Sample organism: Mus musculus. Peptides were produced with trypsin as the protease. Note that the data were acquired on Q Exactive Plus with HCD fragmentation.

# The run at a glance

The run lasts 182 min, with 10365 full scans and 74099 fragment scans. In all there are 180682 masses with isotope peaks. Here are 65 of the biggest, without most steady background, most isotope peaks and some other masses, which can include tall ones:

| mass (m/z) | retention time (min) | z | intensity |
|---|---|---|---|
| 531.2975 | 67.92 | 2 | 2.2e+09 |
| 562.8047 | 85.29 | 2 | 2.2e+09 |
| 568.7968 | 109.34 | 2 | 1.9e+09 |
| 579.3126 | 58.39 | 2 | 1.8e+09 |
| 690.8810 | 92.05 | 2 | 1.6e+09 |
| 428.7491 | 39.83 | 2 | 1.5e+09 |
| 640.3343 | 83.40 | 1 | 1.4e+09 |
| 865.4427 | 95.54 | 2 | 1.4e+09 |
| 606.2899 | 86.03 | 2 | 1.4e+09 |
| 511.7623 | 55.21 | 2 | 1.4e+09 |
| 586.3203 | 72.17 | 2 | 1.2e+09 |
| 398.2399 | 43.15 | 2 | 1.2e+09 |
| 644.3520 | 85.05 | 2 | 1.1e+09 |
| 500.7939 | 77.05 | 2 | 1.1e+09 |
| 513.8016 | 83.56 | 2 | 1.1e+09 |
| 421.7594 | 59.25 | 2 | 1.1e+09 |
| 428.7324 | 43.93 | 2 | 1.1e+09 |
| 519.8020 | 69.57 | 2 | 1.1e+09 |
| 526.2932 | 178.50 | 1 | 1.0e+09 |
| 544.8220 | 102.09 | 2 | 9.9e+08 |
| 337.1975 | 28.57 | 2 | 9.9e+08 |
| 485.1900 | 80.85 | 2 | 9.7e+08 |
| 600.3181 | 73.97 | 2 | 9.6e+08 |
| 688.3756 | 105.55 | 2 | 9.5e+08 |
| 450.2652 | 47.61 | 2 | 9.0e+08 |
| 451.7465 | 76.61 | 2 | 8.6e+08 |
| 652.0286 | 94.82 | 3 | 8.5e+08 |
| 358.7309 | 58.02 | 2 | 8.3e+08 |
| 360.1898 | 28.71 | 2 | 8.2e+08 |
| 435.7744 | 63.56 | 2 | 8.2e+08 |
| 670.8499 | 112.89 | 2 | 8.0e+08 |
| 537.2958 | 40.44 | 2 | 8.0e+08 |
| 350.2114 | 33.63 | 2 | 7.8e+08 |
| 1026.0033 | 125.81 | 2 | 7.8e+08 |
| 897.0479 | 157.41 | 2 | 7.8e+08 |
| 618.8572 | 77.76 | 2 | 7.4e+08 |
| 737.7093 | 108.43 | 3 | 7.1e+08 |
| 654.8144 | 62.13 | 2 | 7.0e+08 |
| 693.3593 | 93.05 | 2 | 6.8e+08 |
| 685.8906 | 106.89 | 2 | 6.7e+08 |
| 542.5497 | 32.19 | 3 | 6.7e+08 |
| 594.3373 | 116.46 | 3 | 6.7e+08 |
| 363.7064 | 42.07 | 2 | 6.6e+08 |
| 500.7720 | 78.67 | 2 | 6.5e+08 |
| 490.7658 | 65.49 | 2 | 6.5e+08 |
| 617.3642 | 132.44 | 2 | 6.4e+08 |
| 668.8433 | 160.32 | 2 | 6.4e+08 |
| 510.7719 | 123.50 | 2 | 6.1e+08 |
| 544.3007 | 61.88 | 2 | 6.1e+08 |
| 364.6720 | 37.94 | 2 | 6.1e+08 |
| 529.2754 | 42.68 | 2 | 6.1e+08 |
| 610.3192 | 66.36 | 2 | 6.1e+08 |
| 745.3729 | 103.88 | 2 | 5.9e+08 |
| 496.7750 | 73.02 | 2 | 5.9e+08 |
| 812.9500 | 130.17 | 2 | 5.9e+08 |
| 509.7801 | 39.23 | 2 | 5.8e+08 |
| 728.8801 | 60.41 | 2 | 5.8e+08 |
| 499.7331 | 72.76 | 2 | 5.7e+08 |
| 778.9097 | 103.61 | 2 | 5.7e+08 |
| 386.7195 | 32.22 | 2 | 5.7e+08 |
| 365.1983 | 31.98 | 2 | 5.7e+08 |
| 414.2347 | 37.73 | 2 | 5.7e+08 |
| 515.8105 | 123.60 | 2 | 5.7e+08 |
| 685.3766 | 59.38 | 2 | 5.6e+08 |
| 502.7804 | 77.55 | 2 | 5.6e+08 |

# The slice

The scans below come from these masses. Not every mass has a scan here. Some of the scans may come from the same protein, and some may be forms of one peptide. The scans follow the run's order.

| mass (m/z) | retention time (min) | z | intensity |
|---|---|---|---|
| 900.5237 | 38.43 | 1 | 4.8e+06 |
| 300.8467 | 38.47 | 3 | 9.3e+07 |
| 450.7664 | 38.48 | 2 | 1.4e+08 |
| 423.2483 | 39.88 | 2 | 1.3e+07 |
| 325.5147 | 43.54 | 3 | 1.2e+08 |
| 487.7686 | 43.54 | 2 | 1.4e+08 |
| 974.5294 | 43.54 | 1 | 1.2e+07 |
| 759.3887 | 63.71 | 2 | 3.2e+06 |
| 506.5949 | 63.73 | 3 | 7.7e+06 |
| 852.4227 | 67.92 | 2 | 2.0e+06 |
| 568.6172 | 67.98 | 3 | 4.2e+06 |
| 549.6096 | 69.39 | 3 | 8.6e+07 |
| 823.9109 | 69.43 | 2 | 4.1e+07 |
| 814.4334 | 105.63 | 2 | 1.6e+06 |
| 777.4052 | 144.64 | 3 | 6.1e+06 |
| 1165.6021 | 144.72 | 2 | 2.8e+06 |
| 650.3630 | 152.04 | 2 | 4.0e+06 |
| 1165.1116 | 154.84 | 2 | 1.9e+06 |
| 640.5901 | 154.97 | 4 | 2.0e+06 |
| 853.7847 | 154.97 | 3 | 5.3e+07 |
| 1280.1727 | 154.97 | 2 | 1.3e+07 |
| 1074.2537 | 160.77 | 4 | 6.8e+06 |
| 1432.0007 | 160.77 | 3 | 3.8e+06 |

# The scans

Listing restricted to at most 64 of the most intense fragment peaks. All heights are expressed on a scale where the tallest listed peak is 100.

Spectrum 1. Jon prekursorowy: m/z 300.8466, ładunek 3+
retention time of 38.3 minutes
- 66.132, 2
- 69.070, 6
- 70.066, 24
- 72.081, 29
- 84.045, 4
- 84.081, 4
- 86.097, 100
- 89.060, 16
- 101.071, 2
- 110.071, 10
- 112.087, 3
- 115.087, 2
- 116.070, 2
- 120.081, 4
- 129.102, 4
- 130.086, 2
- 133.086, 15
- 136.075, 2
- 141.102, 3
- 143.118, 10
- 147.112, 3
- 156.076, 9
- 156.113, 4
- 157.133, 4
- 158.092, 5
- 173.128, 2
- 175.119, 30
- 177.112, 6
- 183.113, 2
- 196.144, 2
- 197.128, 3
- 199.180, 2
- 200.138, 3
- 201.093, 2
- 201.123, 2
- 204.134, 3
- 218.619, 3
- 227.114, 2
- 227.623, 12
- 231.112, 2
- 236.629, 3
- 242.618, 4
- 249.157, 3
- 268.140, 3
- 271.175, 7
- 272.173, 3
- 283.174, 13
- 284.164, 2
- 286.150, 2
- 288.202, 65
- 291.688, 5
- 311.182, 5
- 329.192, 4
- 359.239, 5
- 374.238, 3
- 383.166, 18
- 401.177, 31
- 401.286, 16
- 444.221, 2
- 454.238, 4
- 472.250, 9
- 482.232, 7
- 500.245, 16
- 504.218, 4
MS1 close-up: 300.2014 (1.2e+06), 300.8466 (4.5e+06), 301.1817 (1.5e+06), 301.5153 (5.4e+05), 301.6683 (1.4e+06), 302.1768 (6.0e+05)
Call: ERDVILR
Posterior probability: 98%
Could also be: -
Identified fragments: 86.097 L/I immonium, 288.202 y2, 401.177 b3, 175.119 y1, 72.081 V immonium, 383.166 b3-H2O, 500.245 b4, 401.286 y3, 472.250 a4, 482.232 b4-H2O, 271.175 y2-NH3, 158.092 y1-NH3, 84.045 E-H2O immonium, 268.140 b2-H2O, 112.087 R-NH3 immonium, 201.093 b3(2+), 286.150 b2

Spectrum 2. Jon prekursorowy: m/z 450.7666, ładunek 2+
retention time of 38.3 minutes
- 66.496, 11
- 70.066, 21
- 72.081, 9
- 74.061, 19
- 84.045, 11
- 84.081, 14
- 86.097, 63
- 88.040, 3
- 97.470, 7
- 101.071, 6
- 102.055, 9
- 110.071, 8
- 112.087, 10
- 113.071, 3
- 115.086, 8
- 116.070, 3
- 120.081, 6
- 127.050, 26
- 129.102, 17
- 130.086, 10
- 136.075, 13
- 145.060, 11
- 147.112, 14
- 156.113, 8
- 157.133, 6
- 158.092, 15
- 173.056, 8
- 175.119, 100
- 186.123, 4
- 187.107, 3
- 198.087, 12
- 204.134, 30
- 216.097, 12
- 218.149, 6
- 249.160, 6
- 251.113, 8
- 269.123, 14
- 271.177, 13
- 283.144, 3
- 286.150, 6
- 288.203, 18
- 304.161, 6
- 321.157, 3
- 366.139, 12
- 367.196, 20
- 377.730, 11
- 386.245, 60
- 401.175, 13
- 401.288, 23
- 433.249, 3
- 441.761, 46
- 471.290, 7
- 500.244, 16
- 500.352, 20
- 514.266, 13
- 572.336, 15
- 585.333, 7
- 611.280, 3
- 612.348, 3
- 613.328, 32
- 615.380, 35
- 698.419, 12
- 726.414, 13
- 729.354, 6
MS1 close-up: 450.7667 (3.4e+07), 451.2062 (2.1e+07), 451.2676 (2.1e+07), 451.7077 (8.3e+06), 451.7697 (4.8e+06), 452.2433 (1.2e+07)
The same neutral mass as scan 1, in a different charge state and at about the same time. The peaks in common include scan 1's b2, b3, b4, y1, y2 and y3.
Call: ERDVILR
Posterior probability: 99%
Could also be: -
Identified fragments: 175.119 y1, 86.097 L/I immonium, 386.245 y6(2+), 441.761 precursor-H2O(2+), 615.380 y5, 613.328 b5, 401.288 y3, 500.352 y4, 288.203 y2, 500.244 b4, 158.092 y1-NH3, 269.123 b2-NH3, 401.175 b3, 271.177 y2-NH3, 726.414 b6, 698.419 a6, 84.045 E-H2O immonium, 377.730 y6-NH3(2+), 112.087 R-NH3 immonium, 72.081 V immonium, 102.055 a1, 585.333 a5, 286.150 b2, 88.040 D immonium

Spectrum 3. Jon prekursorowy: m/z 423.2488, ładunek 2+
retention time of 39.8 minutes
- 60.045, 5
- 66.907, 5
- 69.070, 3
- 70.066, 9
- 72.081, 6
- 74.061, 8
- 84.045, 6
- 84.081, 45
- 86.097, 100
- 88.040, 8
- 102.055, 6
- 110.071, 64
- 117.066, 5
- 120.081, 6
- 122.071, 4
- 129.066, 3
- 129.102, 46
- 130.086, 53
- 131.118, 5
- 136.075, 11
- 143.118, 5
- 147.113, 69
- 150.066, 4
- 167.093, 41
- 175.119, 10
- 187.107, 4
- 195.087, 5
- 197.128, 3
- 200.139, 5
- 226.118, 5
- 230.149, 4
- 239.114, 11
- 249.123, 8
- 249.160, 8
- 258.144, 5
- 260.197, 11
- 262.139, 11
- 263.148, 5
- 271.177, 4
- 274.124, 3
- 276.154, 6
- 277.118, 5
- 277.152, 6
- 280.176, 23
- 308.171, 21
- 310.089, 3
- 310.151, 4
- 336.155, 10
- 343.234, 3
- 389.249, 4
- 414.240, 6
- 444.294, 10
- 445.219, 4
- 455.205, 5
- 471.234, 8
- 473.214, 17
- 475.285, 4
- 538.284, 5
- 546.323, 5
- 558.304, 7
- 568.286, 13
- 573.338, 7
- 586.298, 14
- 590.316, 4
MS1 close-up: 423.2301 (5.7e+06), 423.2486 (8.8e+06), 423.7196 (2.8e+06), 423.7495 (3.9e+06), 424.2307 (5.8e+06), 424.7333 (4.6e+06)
Call: HTAYLIK
Posterior probability: 95%
Could also be: -
Identified fragments: 86.097 L/I immonium, 147.113 y1, 110.071 H immonium, 130.086 y1-NH3, 129.102 y1-H2O, 84.081 K-NH3 immonium, 473.214 b4, 586.298 b5, 568.286 b5-H2O, 239.114 b2, 136.075 Y immonium, 260.197 y2, 336.155 internal TAY, 74.061 T immonium, 558.304 a5, 414.240 precursor-H2O(2+), 455.205 b4-H2O, 445.219 a4, 310.151 b3

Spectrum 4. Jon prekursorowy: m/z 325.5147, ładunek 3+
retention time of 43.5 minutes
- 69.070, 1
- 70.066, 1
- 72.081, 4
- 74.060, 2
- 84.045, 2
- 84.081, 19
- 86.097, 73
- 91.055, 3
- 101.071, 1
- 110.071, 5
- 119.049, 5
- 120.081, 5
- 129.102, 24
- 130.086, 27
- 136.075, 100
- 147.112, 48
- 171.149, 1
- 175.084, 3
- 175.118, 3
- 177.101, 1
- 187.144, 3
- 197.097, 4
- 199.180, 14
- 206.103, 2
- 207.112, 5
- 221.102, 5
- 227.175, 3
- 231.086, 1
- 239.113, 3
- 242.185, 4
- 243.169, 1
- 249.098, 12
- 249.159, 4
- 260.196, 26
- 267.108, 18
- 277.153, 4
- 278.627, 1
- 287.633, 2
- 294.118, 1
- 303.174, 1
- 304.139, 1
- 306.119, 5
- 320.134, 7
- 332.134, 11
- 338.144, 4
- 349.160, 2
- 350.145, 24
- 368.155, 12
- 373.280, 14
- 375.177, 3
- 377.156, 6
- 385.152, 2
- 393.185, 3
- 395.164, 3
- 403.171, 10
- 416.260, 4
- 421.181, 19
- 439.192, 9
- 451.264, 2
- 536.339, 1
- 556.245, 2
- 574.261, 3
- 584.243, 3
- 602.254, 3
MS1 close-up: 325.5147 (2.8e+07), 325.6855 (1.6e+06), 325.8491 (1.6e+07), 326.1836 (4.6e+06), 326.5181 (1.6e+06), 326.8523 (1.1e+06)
Compared with scan 3, this peptide measures about 129.04 Da heavier. The peaks in common include that scan's y1 and y2. Moved by the same mass: scan 3's b2 to 368.155 (b3 here), b3 to 439.192 (b4 here), b4 to 602.254 (b5 here).
Call: EHTAYLIK
Posterior probability: 99%
Could also be: -
Identified fragments: 136.075 Y immonium, 86.097 L/I immonium, 147.112 y1, 130.086 y1-NH3, 260.196 y2, 350.145 b3-H2O, 129.102 y1-H2O, 84.081 K-NH3 immonium, 421.181 b4-H2O, 267.108 b2, 199.180 internal LI-CO, 373.280 y3, 249.098 b2-H2O, 368.155 b3, 439.192 b4, 110.071 H immonium, 277.153 internal YL, 249.159 internal YL-CO, 242.185 y2-H2O, 227.175 internal LI, 187.144 y3(2+), 602.254 b5, 584.243 b5-H2O, 574.261 a5, 239.113 a2, 84.045 E-H2O immonium, 74.060 y1(2+), 536.339 y4, 243.169 y2-NH3

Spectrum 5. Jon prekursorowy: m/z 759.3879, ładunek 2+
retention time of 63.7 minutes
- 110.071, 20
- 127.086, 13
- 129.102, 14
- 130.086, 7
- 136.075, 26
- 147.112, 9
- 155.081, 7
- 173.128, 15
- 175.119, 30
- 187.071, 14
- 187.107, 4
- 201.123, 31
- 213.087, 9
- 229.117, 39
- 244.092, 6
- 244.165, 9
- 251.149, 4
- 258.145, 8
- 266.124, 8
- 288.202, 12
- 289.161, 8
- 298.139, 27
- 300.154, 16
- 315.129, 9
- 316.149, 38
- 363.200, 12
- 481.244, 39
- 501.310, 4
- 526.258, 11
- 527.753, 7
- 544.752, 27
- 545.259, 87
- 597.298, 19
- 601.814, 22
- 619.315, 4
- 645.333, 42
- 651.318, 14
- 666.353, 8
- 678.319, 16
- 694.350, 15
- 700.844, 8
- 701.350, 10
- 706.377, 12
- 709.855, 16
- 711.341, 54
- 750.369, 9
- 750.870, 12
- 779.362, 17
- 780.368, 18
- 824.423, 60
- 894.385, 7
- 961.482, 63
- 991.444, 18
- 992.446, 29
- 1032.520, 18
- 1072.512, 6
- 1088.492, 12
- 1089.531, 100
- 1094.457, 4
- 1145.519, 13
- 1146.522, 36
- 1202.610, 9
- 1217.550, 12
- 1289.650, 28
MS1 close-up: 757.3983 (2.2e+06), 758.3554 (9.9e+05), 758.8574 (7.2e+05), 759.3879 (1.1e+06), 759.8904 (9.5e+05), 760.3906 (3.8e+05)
Call: VESIGAHLNAYSTR
Posterior probability: 99%
Could also be: -
Identified fragments: 1089.531 y10, 961.482 y8, 824.423 y7, 711.341 y6, 645.333 y12(2+), 481.244 y8(2+), 229.117 b2, 316.149 b3, 201.123 a2, 175.119 y1, 1289.650 y12, 298.139 b3-H2O, 136.075 Y immonium, 601.814 y11(2+), 110.071 H immonium, 597.298 y5, 1032.520 y9, 709.855 y13(2+), 694.350 b7, 363.200 y3, 750.870 precursor-NH3(2+), 526.258 y4, 701.350 y13-H2O(2+) M+1, 666.353 a7, 700.844 y13-H2O(2+), 258.145 internal SIG, 266.124 internal GAH, 1072.512 y10-NH3, 251.149 internal HL

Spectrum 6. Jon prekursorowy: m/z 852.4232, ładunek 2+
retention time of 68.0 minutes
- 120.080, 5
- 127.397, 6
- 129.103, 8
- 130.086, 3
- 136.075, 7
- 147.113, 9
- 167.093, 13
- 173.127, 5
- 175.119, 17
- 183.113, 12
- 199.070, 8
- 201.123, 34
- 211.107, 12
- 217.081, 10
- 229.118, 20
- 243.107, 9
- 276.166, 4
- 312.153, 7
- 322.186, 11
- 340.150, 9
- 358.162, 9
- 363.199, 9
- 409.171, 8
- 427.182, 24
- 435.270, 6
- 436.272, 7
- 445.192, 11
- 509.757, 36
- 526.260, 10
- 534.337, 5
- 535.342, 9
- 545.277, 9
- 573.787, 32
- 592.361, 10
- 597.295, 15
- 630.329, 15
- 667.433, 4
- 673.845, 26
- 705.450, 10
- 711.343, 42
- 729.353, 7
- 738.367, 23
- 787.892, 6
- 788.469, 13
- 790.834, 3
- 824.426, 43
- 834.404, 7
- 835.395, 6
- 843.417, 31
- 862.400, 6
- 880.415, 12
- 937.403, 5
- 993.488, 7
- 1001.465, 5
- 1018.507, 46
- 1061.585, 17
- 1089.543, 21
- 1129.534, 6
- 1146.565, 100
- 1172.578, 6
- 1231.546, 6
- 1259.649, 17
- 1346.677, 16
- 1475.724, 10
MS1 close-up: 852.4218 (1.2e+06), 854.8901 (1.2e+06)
Compared with scan 5, this peptide measures about 186.07 Da heavier. Shared peaks include scan 5's y1, y3, y4, y5, y6 and y7. Shifted by that mass, divided by the ion's charge: that scan's b7 to 880.415 (b8 here), y12 to 1475.724 (y13 here), y12(2+) to 738.367 (y13(2+) here).
Call: EVESIGAH(+57.02)LNAYSTR
Posterior probability: 90%
Could also be: -
Identified fragments: 1146.565 y10, 1018.507 y8, 824.426 y7, 711.343 y6, 509.757 y8(2+), 201.123 a2, 573.787 y10(2+), 843.417 precursor-H2O(2+), 673.845 y12(2+), 427.182 b4-H2O, 738.367 y13(2+), 1089.543 y9, 229.118 b2, 1259.649 y11, 175.119 y1, 1346.677 y12, 597.295 y5, 630.329 y11(2+), 211.107 b2-H2O, 880.415 b8, 445.192 b4, 217.081 internal ES, 1475.724 y13, 526.260 y4, 340.150 b3-H2O, 358.162 b3, 545.277 y9(2+), 363.199 y3, 199.070 internal ES-H2O, 136.075 Y immonium, 787.892 y14(2+), 1129.534 y10-NH3, 862.400 b8-H2O, 276.166 y2

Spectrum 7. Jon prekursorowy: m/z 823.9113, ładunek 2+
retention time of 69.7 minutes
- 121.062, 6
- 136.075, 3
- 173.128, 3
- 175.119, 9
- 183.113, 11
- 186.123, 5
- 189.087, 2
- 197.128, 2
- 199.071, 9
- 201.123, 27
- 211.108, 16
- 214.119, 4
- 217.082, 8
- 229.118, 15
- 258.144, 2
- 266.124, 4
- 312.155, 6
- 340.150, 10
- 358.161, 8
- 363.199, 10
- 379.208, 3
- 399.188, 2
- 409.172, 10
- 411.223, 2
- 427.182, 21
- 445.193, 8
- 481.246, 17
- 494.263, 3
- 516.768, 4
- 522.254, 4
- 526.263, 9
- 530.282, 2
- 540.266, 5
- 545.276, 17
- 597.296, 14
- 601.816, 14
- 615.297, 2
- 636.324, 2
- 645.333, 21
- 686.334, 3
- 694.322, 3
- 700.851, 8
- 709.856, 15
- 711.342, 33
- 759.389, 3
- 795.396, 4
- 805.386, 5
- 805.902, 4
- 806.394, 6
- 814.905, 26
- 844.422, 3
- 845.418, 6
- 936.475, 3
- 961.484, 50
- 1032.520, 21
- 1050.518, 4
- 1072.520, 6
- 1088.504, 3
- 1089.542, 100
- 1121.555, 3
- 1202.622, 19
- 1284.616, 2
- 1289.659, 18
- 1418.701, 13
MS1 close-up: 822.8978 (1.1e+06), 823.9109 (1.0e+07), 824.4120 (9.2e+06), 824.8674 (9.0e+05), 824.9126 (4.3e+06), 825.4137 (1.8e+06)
Compared with scan 6, the neutral mass is about 57.02 Da lighter. The peaks in common include that scan's b2, b3, b4, y1, y3, y4, y5 and y6. Moved by the same mass, divided by the ion's charge: scan 6's y8 to 961.484, y8(2+) to 481.246, y9 to 1032.520, y9(2+) to 516.768, y10 to 1089.542.
Call: EVESIGAHLNAYSTR
Posterior probability: 99%
Could also be: -
Identified fragments: 1089.542 y10, 961.484 y8, 711.342 y6, 201.123 a2, 814.905 precursor-H2O(2+), 427.182 b4-H2O, 1032.520 y9, 645.333 y12(2+), 1202.622 y11, 1289.659 y12, 545.276 y10(2+), 481.246 y8(2+), 211.108 b2-H2O, 229.118 b2, 709.856 y13(2+), 597.296 y5, 601.816 y11(2+), 1418.701 y13, 363.199 y3, 340.150 b3-H2O, 199.071 internal ES-H2O, 526.263 y4, 175.119 y1, 445.193 b4, 358.161 b3, 700.851 y13-H2O(2+), 217.082 internal ES, 1072.520 y10-NH3, 805.386 b8-H2O, 540.266 b5-H2O, 266.124 internal GAH, 1050.518 b10, 516.768 y9(2+), 379.208 internal IGAH, 136.075 Y immonium, 936.475 b9, 759.389 y14(2+), 1121.555 b11, 694.322 y6-NH3, 686.334 b7, 258.144 internal SIG, 1284.616 b12, 636.324 y12-H2O(2+), 189.087 internal ST, 615.297 b6

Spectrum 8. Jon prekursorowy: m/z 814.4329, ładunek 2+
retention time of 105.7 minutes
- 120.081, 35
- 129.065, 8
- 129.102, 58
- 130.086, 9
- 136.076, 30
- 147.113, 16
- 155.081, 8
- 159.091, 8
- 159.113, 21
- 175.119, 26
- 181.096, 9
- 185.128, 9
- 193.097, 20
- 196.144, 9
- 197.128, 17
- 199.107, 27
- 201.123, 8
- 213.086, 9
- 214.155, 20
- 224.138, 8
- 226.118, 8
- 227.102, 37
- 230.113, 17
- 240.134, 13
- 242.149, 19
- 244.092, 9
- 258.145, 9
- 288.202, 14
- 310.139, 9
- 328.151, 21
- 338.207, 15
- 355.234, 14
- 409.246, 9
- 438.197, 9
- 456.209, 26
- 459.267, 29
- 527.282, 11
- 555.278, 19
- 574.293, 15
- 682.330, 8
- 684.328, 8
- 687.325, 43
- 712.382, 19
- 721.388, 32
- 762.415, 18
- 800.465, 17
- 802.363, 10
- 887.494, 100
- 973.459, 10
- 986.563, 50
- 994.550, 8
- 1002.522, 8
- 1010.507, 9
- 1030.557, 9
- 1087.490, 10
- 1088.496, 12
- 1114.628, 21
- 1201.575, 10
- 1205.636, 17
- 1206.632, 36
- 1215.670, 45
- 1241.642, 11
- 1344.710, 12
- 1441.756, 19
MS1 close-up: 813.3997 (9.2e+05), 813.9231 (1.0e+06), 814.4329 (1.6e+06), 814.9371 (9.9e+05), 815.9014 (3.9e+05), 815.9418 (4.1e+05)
Call: SVPETQVSILDNGLR
Posterior probability: 99%
Could also be: -
Identified fragments: 887.494 y8, 986.563 y9, 1215.670 y11, 721.388 y13(2+), 459.267 y4, 456.209 internal PETQ, 175.119 y1, 328.151 internal PET, 159.113 a2, 1114.628 y10, 712.382 y13-H2O(2+), 555.278 internal PETQV, 1441.756 y13, 800.465 y7, 574.293 y5, 288.202 y2, 1344.710 y12, 310.139 internal PET-H2O

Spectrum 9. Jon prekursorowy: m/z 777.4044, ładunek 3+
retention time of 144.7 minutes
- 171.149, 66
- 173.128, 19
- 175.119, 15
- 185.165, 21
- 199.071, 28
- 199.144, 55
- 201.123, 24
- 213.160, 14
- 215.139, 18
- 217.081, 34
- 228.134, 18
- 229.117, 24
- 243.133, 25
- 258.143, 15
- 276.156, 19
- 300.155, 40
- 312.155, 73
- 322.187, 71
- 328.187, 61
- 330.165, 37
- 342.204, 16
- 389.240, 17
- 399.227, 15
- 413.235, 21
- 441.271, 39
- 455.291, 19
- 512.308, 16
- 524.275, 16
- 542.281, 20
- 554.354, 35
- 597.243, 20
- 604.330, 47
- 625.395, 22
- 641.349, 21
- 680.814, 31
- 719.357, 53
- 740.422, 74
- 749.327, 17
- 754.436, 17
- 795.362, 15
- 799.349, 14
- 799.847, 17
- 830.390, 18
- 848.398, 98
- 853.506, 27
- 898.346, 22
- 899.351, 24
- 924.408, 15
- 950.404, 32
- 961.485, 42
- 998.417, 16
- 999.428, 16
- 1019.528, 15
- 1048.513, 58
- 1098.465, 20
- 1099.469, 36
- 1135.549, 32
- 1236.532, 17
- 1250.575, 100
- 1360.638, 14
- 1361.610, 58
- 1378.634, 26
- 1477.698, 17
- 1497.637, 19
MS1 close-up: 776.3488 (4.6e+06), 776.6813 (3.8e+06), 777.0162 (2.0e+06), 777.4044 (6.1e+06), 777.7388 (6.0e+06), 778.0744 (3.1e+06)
Call: VVELLADIVQN(+0.98)SSLEDSQIEK
Posterior probability: 98%
Could also be: -
Identified fragments: 1250.575 y11, 848.398 y7, 740.422 b7, 312.155 internal SLE-H2O, 171.149 a2, 328.187 b3, 1361.610 y12-NH3, 1048.513 y9, 199.144 b2, 719.357 y6, 604.330 y5, 961.485 y8, 300.155 internal LAD, 441.271 b4, 330.165 internal SLE, 554.354 b5, 1135.549 y10, 680.814 y12-H2O(2+), 853.506 b8, 1378.634 y12, 243.133 internal EL, 229.117 internal VE, 201.123 internal SL, 625.395 b6, 185.165 internal IV-CO, 276.156 y2, 173.128 internal SL-CO, 228.134 internal VQ, 830.390 y7-H2O, 215.139 internal EL-CO, 1477.698 y13, 389.240 y3, 342.204 internal VEL, 399.227 internal ADIV, 258.143 y2-H2O, 213.160 internal IV

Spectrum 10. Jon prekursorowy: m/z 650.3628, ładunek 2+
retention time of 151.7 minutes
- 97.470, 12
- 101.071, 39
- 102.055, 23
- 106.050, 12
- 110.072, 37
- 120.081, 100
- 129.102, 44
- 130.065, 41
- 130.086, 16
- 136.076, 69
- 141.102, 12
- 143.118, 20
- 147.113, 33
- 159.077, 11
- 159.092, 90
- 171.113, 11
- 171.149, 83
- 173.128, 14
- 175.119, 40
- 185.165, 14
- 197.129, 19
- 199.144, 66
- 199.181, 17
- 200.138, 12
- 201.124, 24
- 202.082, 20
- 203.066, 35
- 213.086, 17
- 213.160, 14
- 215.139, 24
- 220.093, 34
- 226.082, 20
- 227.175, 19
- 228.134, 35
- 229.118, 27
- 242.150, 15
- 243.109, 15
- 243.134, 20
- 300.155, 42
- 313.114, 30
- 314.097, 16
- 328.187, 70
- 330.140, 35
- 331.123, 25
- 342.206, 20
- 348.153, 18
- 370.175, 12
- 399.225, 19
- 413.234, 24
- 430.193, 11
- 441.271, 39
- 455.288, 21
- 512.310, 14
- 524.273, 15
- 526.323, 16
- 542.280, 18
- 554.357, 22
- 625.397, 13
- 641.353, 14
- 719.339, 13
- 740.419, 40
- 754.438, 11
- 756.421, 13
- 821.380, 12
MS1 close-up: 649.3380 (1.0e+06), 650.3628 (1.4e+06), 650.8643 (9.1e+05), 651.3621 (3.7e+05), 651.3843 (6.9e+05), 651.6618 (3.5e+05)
Compared with scan 9, the neutral mass is about 1030.48 Da lighter. Recurring here: scan 9's b2, b3, b4, b5, b6 and b7. Moved by the same mass: scan 9's y11 to 220.093 (y2 here), y12 to 348.153 (y3 here).
Call: VVELLADIVQNS
Posterior probability: 99%
Could also be: -
Identified fragments: 171.149 a2, 328.187 b3, 199.144 b2, 300.155 internal LAD, 740.419 b7, 441.271 b4, 101.071 Q immonium, 203.066 y2-NH3, 330.140 y3-H2O, 220.093 y2, 331.123 y3-NH3, 102.055 E immonium, 554.357 b5, 455.288 internal VELL, 202.082 y2-H2O, 399.225 internal ADIV, 348.153 y3, 641.353 precursor-H2O(2+), 625.397 b6, 106.050 y1, 430.193 y4-NH3

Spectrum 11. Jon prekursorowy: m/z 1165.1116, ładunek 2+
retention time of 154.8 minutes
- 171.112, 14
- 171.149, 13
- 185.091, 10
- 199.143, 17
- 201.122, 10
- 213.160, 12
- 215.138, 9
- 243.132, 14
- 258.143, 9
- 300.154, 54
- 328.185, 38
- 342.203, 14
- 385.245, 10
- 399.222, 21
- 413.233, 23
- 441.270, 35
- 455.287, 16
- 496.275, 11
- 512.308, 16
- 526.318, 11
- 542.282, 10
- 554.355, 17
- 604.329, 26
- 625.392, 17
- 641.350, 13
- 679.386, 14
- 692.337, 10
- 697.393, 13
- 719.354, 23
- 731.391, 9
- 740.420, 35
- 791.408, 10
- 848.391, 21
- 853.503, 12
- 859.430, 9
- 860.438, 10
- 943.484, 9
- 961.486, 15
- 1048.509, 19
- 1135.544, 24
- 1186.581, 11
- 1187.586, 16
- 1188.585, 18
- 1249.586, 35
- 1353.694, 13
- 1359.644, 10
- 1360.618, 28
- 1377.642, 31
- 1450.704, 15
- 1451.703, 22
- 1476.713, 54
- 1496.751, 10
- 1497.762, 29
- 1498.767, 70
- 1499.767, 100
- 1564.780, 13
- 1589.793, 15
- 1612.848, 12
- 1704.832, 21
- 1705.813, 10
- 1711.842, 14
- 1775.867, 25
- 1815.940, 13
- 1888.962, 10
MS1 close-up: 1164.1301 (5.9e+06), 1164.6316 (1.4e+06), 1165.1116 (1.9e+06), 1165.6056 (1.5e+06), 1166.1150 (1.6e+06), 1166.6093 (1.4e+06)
Compared with scan 9, the neutral mass is about 0.98 Da lighter. The peaks in common include that scan's b7, b8, y5, y6, y7, y8, y9 and y10. Shifted by that mass: that scan's y11 to 1249.586, y12 to 1377.642, y13 to 1476.713.
Call: VVELLADIVQNSSLEDSQIEK
Posterior probability: 99%
Could also be: -
Identified fragments: 300.154 internal LAD, 1476.713 y13, 328.185 b3, 441.270 b4, 740.420 b7, 1249.586 y11, 1377.642 y12, 1360.618 y12-NH3, 604.329 y5, 1775.867 y16, 1135.544 y10, 719.354 y6, 848.391 y7, 1704.832 y15, 399.222 internal ADIV, 1048.509 y9, 625.392 b6, 199.143 b2, 554.355 b5, 455.287 internal VELL, 1589.793 y14, 961.486 y8, 342.203 internal VEL, 243.132 internal EL, 171.149 a2, 853.503 b8, 213.160 internal IV, 201.122 internal SL, 1359.644 y12-H2O, 1888.962 y17, 943.484 y8-H2O, 215.138 internal EL-CO, 258.143 y2-H2O

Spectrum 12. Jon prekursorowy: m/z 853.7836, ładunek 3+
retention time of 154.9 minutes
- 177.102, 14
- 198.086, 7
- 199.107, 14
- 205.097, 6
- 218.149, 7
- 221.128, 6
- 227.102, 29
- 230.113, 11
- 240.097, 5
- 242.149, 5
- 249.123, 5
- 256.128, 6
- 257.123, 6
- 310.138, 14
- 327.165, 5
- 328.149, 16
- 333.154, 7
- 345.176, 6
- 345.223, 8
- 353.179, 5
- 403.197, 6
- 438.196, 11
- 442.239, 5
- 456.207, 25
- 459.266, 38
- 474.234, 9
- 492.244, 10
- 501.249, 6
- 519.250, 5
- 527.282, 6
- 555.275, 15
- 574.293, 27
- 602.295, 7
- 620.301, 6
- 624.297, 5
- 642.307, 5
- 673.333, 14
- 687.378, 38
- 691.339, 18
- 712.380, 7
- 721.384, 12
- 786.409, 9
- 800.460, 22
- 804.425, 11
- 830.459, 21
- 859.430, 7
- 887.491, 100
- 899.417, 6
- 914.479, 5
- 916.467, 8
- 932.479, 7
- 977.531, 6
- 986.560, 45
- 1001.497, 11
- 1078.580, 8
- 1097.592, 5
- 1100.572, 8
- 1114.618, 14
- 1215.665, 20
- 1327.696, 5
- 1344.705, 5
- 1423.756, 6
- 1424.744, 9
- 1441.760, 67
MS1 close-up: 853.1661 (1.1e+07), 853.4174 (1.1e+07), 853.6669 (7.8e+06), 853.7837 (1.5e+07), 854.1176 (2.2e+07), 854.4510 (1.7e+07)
Relative to scan 8, this peptide measures about 931.48 Da heavier. Recurring here: scan 8's y5, y7, y8, y9, y10, y11, y13 and y13(2+).
Call: TATFAQALQSVPETQVSILDNGLR
Posterior probability: 99%
Could also be: -
Identified fragments: 887.491 y8, 1441.760 y13, 986.560 y9, 687.378 y6, 459.266 y4, 227.102 internal PE, 574.293 y5, 456.207 internal PETQ, 800.460 y7, 1215.665 y11, 691.339 b7, 328.149 internal PET, 555.275 internal PETQV, 673.333 b7-H2O, 1114.618 y10, 310.138 internal PET-H2O, 199.107 internal PE-CO, 721.384 y13(2+), 230.113 internal TQ, 804.425 b8, 1001.497 b10-H2O, 492.244 b5, 1424.744 y13-NH3, 786.409 b8-H2O, 474.234 b5-H2O, 345.223 y3, 1100.572 b11-H2O, 932.479 b9, 602.295 b6-H2O, 712.380 y13-H2O(2+), 403.197 b4-H2O, 1423.756 y13-H2O, 221.128 internal TF-CO, 256.128 b3-H2O, 620.301 b6, 914.479 b9-H2O, 642.307 internal PETQVS, 242.149 internal LQ, 442.239 y4-NH3, 249.123 internal TF, 1097.592 y10-NH3

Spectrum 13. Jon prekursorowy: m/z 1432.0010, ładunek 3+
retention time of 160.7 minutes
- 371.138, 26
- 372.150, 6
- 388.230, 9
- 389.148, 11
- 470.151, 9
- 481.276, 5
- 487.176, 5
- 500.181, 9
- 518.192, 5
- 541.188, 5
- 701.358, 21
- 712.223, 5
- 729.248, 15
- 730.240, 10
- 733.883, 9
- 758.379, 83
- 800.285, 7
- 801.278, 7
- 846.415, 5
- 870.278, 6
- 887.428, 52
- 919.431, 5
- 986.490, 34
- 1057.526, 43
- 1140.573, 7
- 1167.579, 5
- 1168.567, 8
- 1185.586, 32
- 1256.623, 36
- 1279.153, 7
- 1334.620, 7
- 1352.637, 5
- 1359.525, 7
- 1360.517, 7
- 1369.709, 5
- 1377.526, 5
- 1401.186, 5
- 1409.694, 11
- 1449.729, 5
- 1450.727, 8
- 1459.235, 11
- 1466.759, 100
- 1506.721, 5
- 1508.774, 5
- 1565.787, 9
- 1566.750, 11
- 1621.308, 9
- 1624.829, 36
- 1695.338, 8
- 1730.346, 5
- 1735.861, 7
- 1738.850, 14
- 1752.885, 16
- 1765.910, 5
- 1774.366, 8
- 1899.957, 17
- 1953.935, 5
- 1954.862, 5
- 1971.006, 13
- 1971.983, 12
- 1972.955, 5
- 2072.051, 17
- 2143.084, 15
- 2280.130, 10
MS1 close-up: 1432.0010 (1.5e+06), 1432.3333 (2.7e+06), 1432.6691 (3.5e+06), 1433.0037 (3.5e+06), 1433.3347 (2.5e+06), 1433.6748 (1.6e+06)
Call: EMQENDASMQNVVFDYLHATAFQGTPLAQAVEGPSENVR
Posterior probability: 99%
Could also be: -
Identified fragments: 1466.759 y14, 758.379 y7, 887.428 y8, 1057.526 y10, 1624.829 y16, 1256.623 y12, 986.490 y9, 1185.586 y11, 371.138 b3-H2O, 701.358 y6, 1899.957 y18, 2072.051 y20, 1752.885 y17, 2143.084 y21, 729.248 b6-H2O, 1738.850 y32(2+), 1971.006 y19, 1409.694 y26(2+), 1459.235 y27(2+), 389.148 b3, 2280.130 y22, 730.240 b6-NH3, 1621.308 y30-NH3(2+), 500.181 b4-H2O, 388.230 y3, 1565.787 y29(2+), 733.883 y14(2+), 1168.567 y11-NH3, 1774.366 y33(2+), 1695.338 y31(2+), 1450.727 y27-NH3(2+), 801.278 b7-NH3, 1360.517 b12-NH3, 1735.861 y17-NH3, 1140.573 y22(2+), 800.285 b7-H2O, 1359.525 b12-H2O, 372.150 internal QEN, 1369.709 y13, 487.176 internal QEND, 518.192 b4, 481.276 internal PLAQA, 1508.774 y28(2+), 1730.346 y32-NH3(2+), 1449.729 y14-NH3, 1401.186 y26-NH3(2+), 1167.579 y11-H2O

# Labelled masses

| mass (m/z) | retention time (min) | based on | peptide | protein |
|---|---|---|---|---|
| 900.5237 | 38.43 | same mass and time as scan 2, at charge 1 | ERDVILR | Uqcrc1 |
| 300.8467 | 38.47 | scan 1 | ERDVILR | Uqcrc1 |
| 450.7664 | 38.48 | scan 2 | ERDVILR | Uqcrc1 |
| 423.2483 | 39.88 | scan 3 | HTAYLIK | Uqcrc1 |
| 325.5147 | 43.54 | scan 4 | EHTAYLIK | Uqcrc1 |
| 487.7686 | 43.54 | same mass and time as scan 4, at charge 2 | EHTAYLIK | Uqcrc1 |
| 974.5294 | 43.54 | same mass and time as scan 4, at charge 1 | EHTAYLIK | Uqcrc1 |
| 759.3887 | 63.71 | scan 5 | VESIGAHLNAYSTR | Uqcrc1 |
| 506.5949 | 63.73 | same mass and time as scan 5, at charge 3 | VESIGAHLNAYSTR | Uqcrc1 |
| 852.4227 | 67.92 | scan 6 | EVESIGAH(+57.02)LNAYSTR | Uqcrc1 |
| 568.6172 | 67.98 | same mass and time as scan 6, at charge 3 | EVESIGAH(+57.02)LNAYSTR | Uqcrc1 |
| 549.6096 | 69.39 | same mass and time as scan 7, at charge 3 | EVESIGAHLNAYSTR | Uqcrc1 |
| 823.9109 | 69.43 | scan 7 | EVESIGAHLNAYSTR | Uqcrc1 |
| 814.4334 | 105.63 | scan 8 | SVPETQVSILDNGLR | Uqcrc1 |
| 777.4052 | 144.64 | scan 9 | VVELLADIVQN(+0.98)SSLEDSQIEK | Uqcrc1 |
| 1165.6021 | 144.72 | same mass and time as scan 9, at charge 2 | VVELLADIVQN(+0.98)SSLEDSQIEK | Uqcrc1 |
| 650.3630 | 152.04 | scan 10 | VVELLADIVQNS | Uqcrc1 |
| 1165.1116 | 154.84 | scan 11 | VVELLADIVQNSSLEDSQIEK | Uqcrc1 |
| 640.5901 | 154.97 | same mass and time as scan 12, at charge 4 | TATFAQALQSVPETQVSILDNGLR | Uqcrc1 |
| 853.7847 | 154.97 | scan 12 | TATFAQALQSVPETQVSILDNGLR | Uqcrc1 |
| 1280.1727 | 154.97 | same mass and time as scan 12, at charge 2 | TATFAQALQSVPETQVSILDNGLR | Uqcrc1 |
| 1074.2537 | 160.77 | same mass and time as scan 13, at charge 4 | EMQENDASMQNVVFDYLHATAFQGTPLAQAVEGPSENVR | Uqcrc1 |
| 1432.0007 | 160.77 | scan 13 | EMQENDASMQNVVFDYLHATAFQGTPLAQAVEGPSENVR | Uqcrc1 |

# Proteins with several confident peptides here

- Scans 1, 2, 3, 4, 5, 6, 7, 8, 9, 10, 11, 12 and 13: 10 peptides of Cytochrome b-c1 complex subunit 1, mitochondrial (Uqcrc1, Q9CZ13). These scans cover residues 35-58, 112-134 and 143-209 of its 480 residues.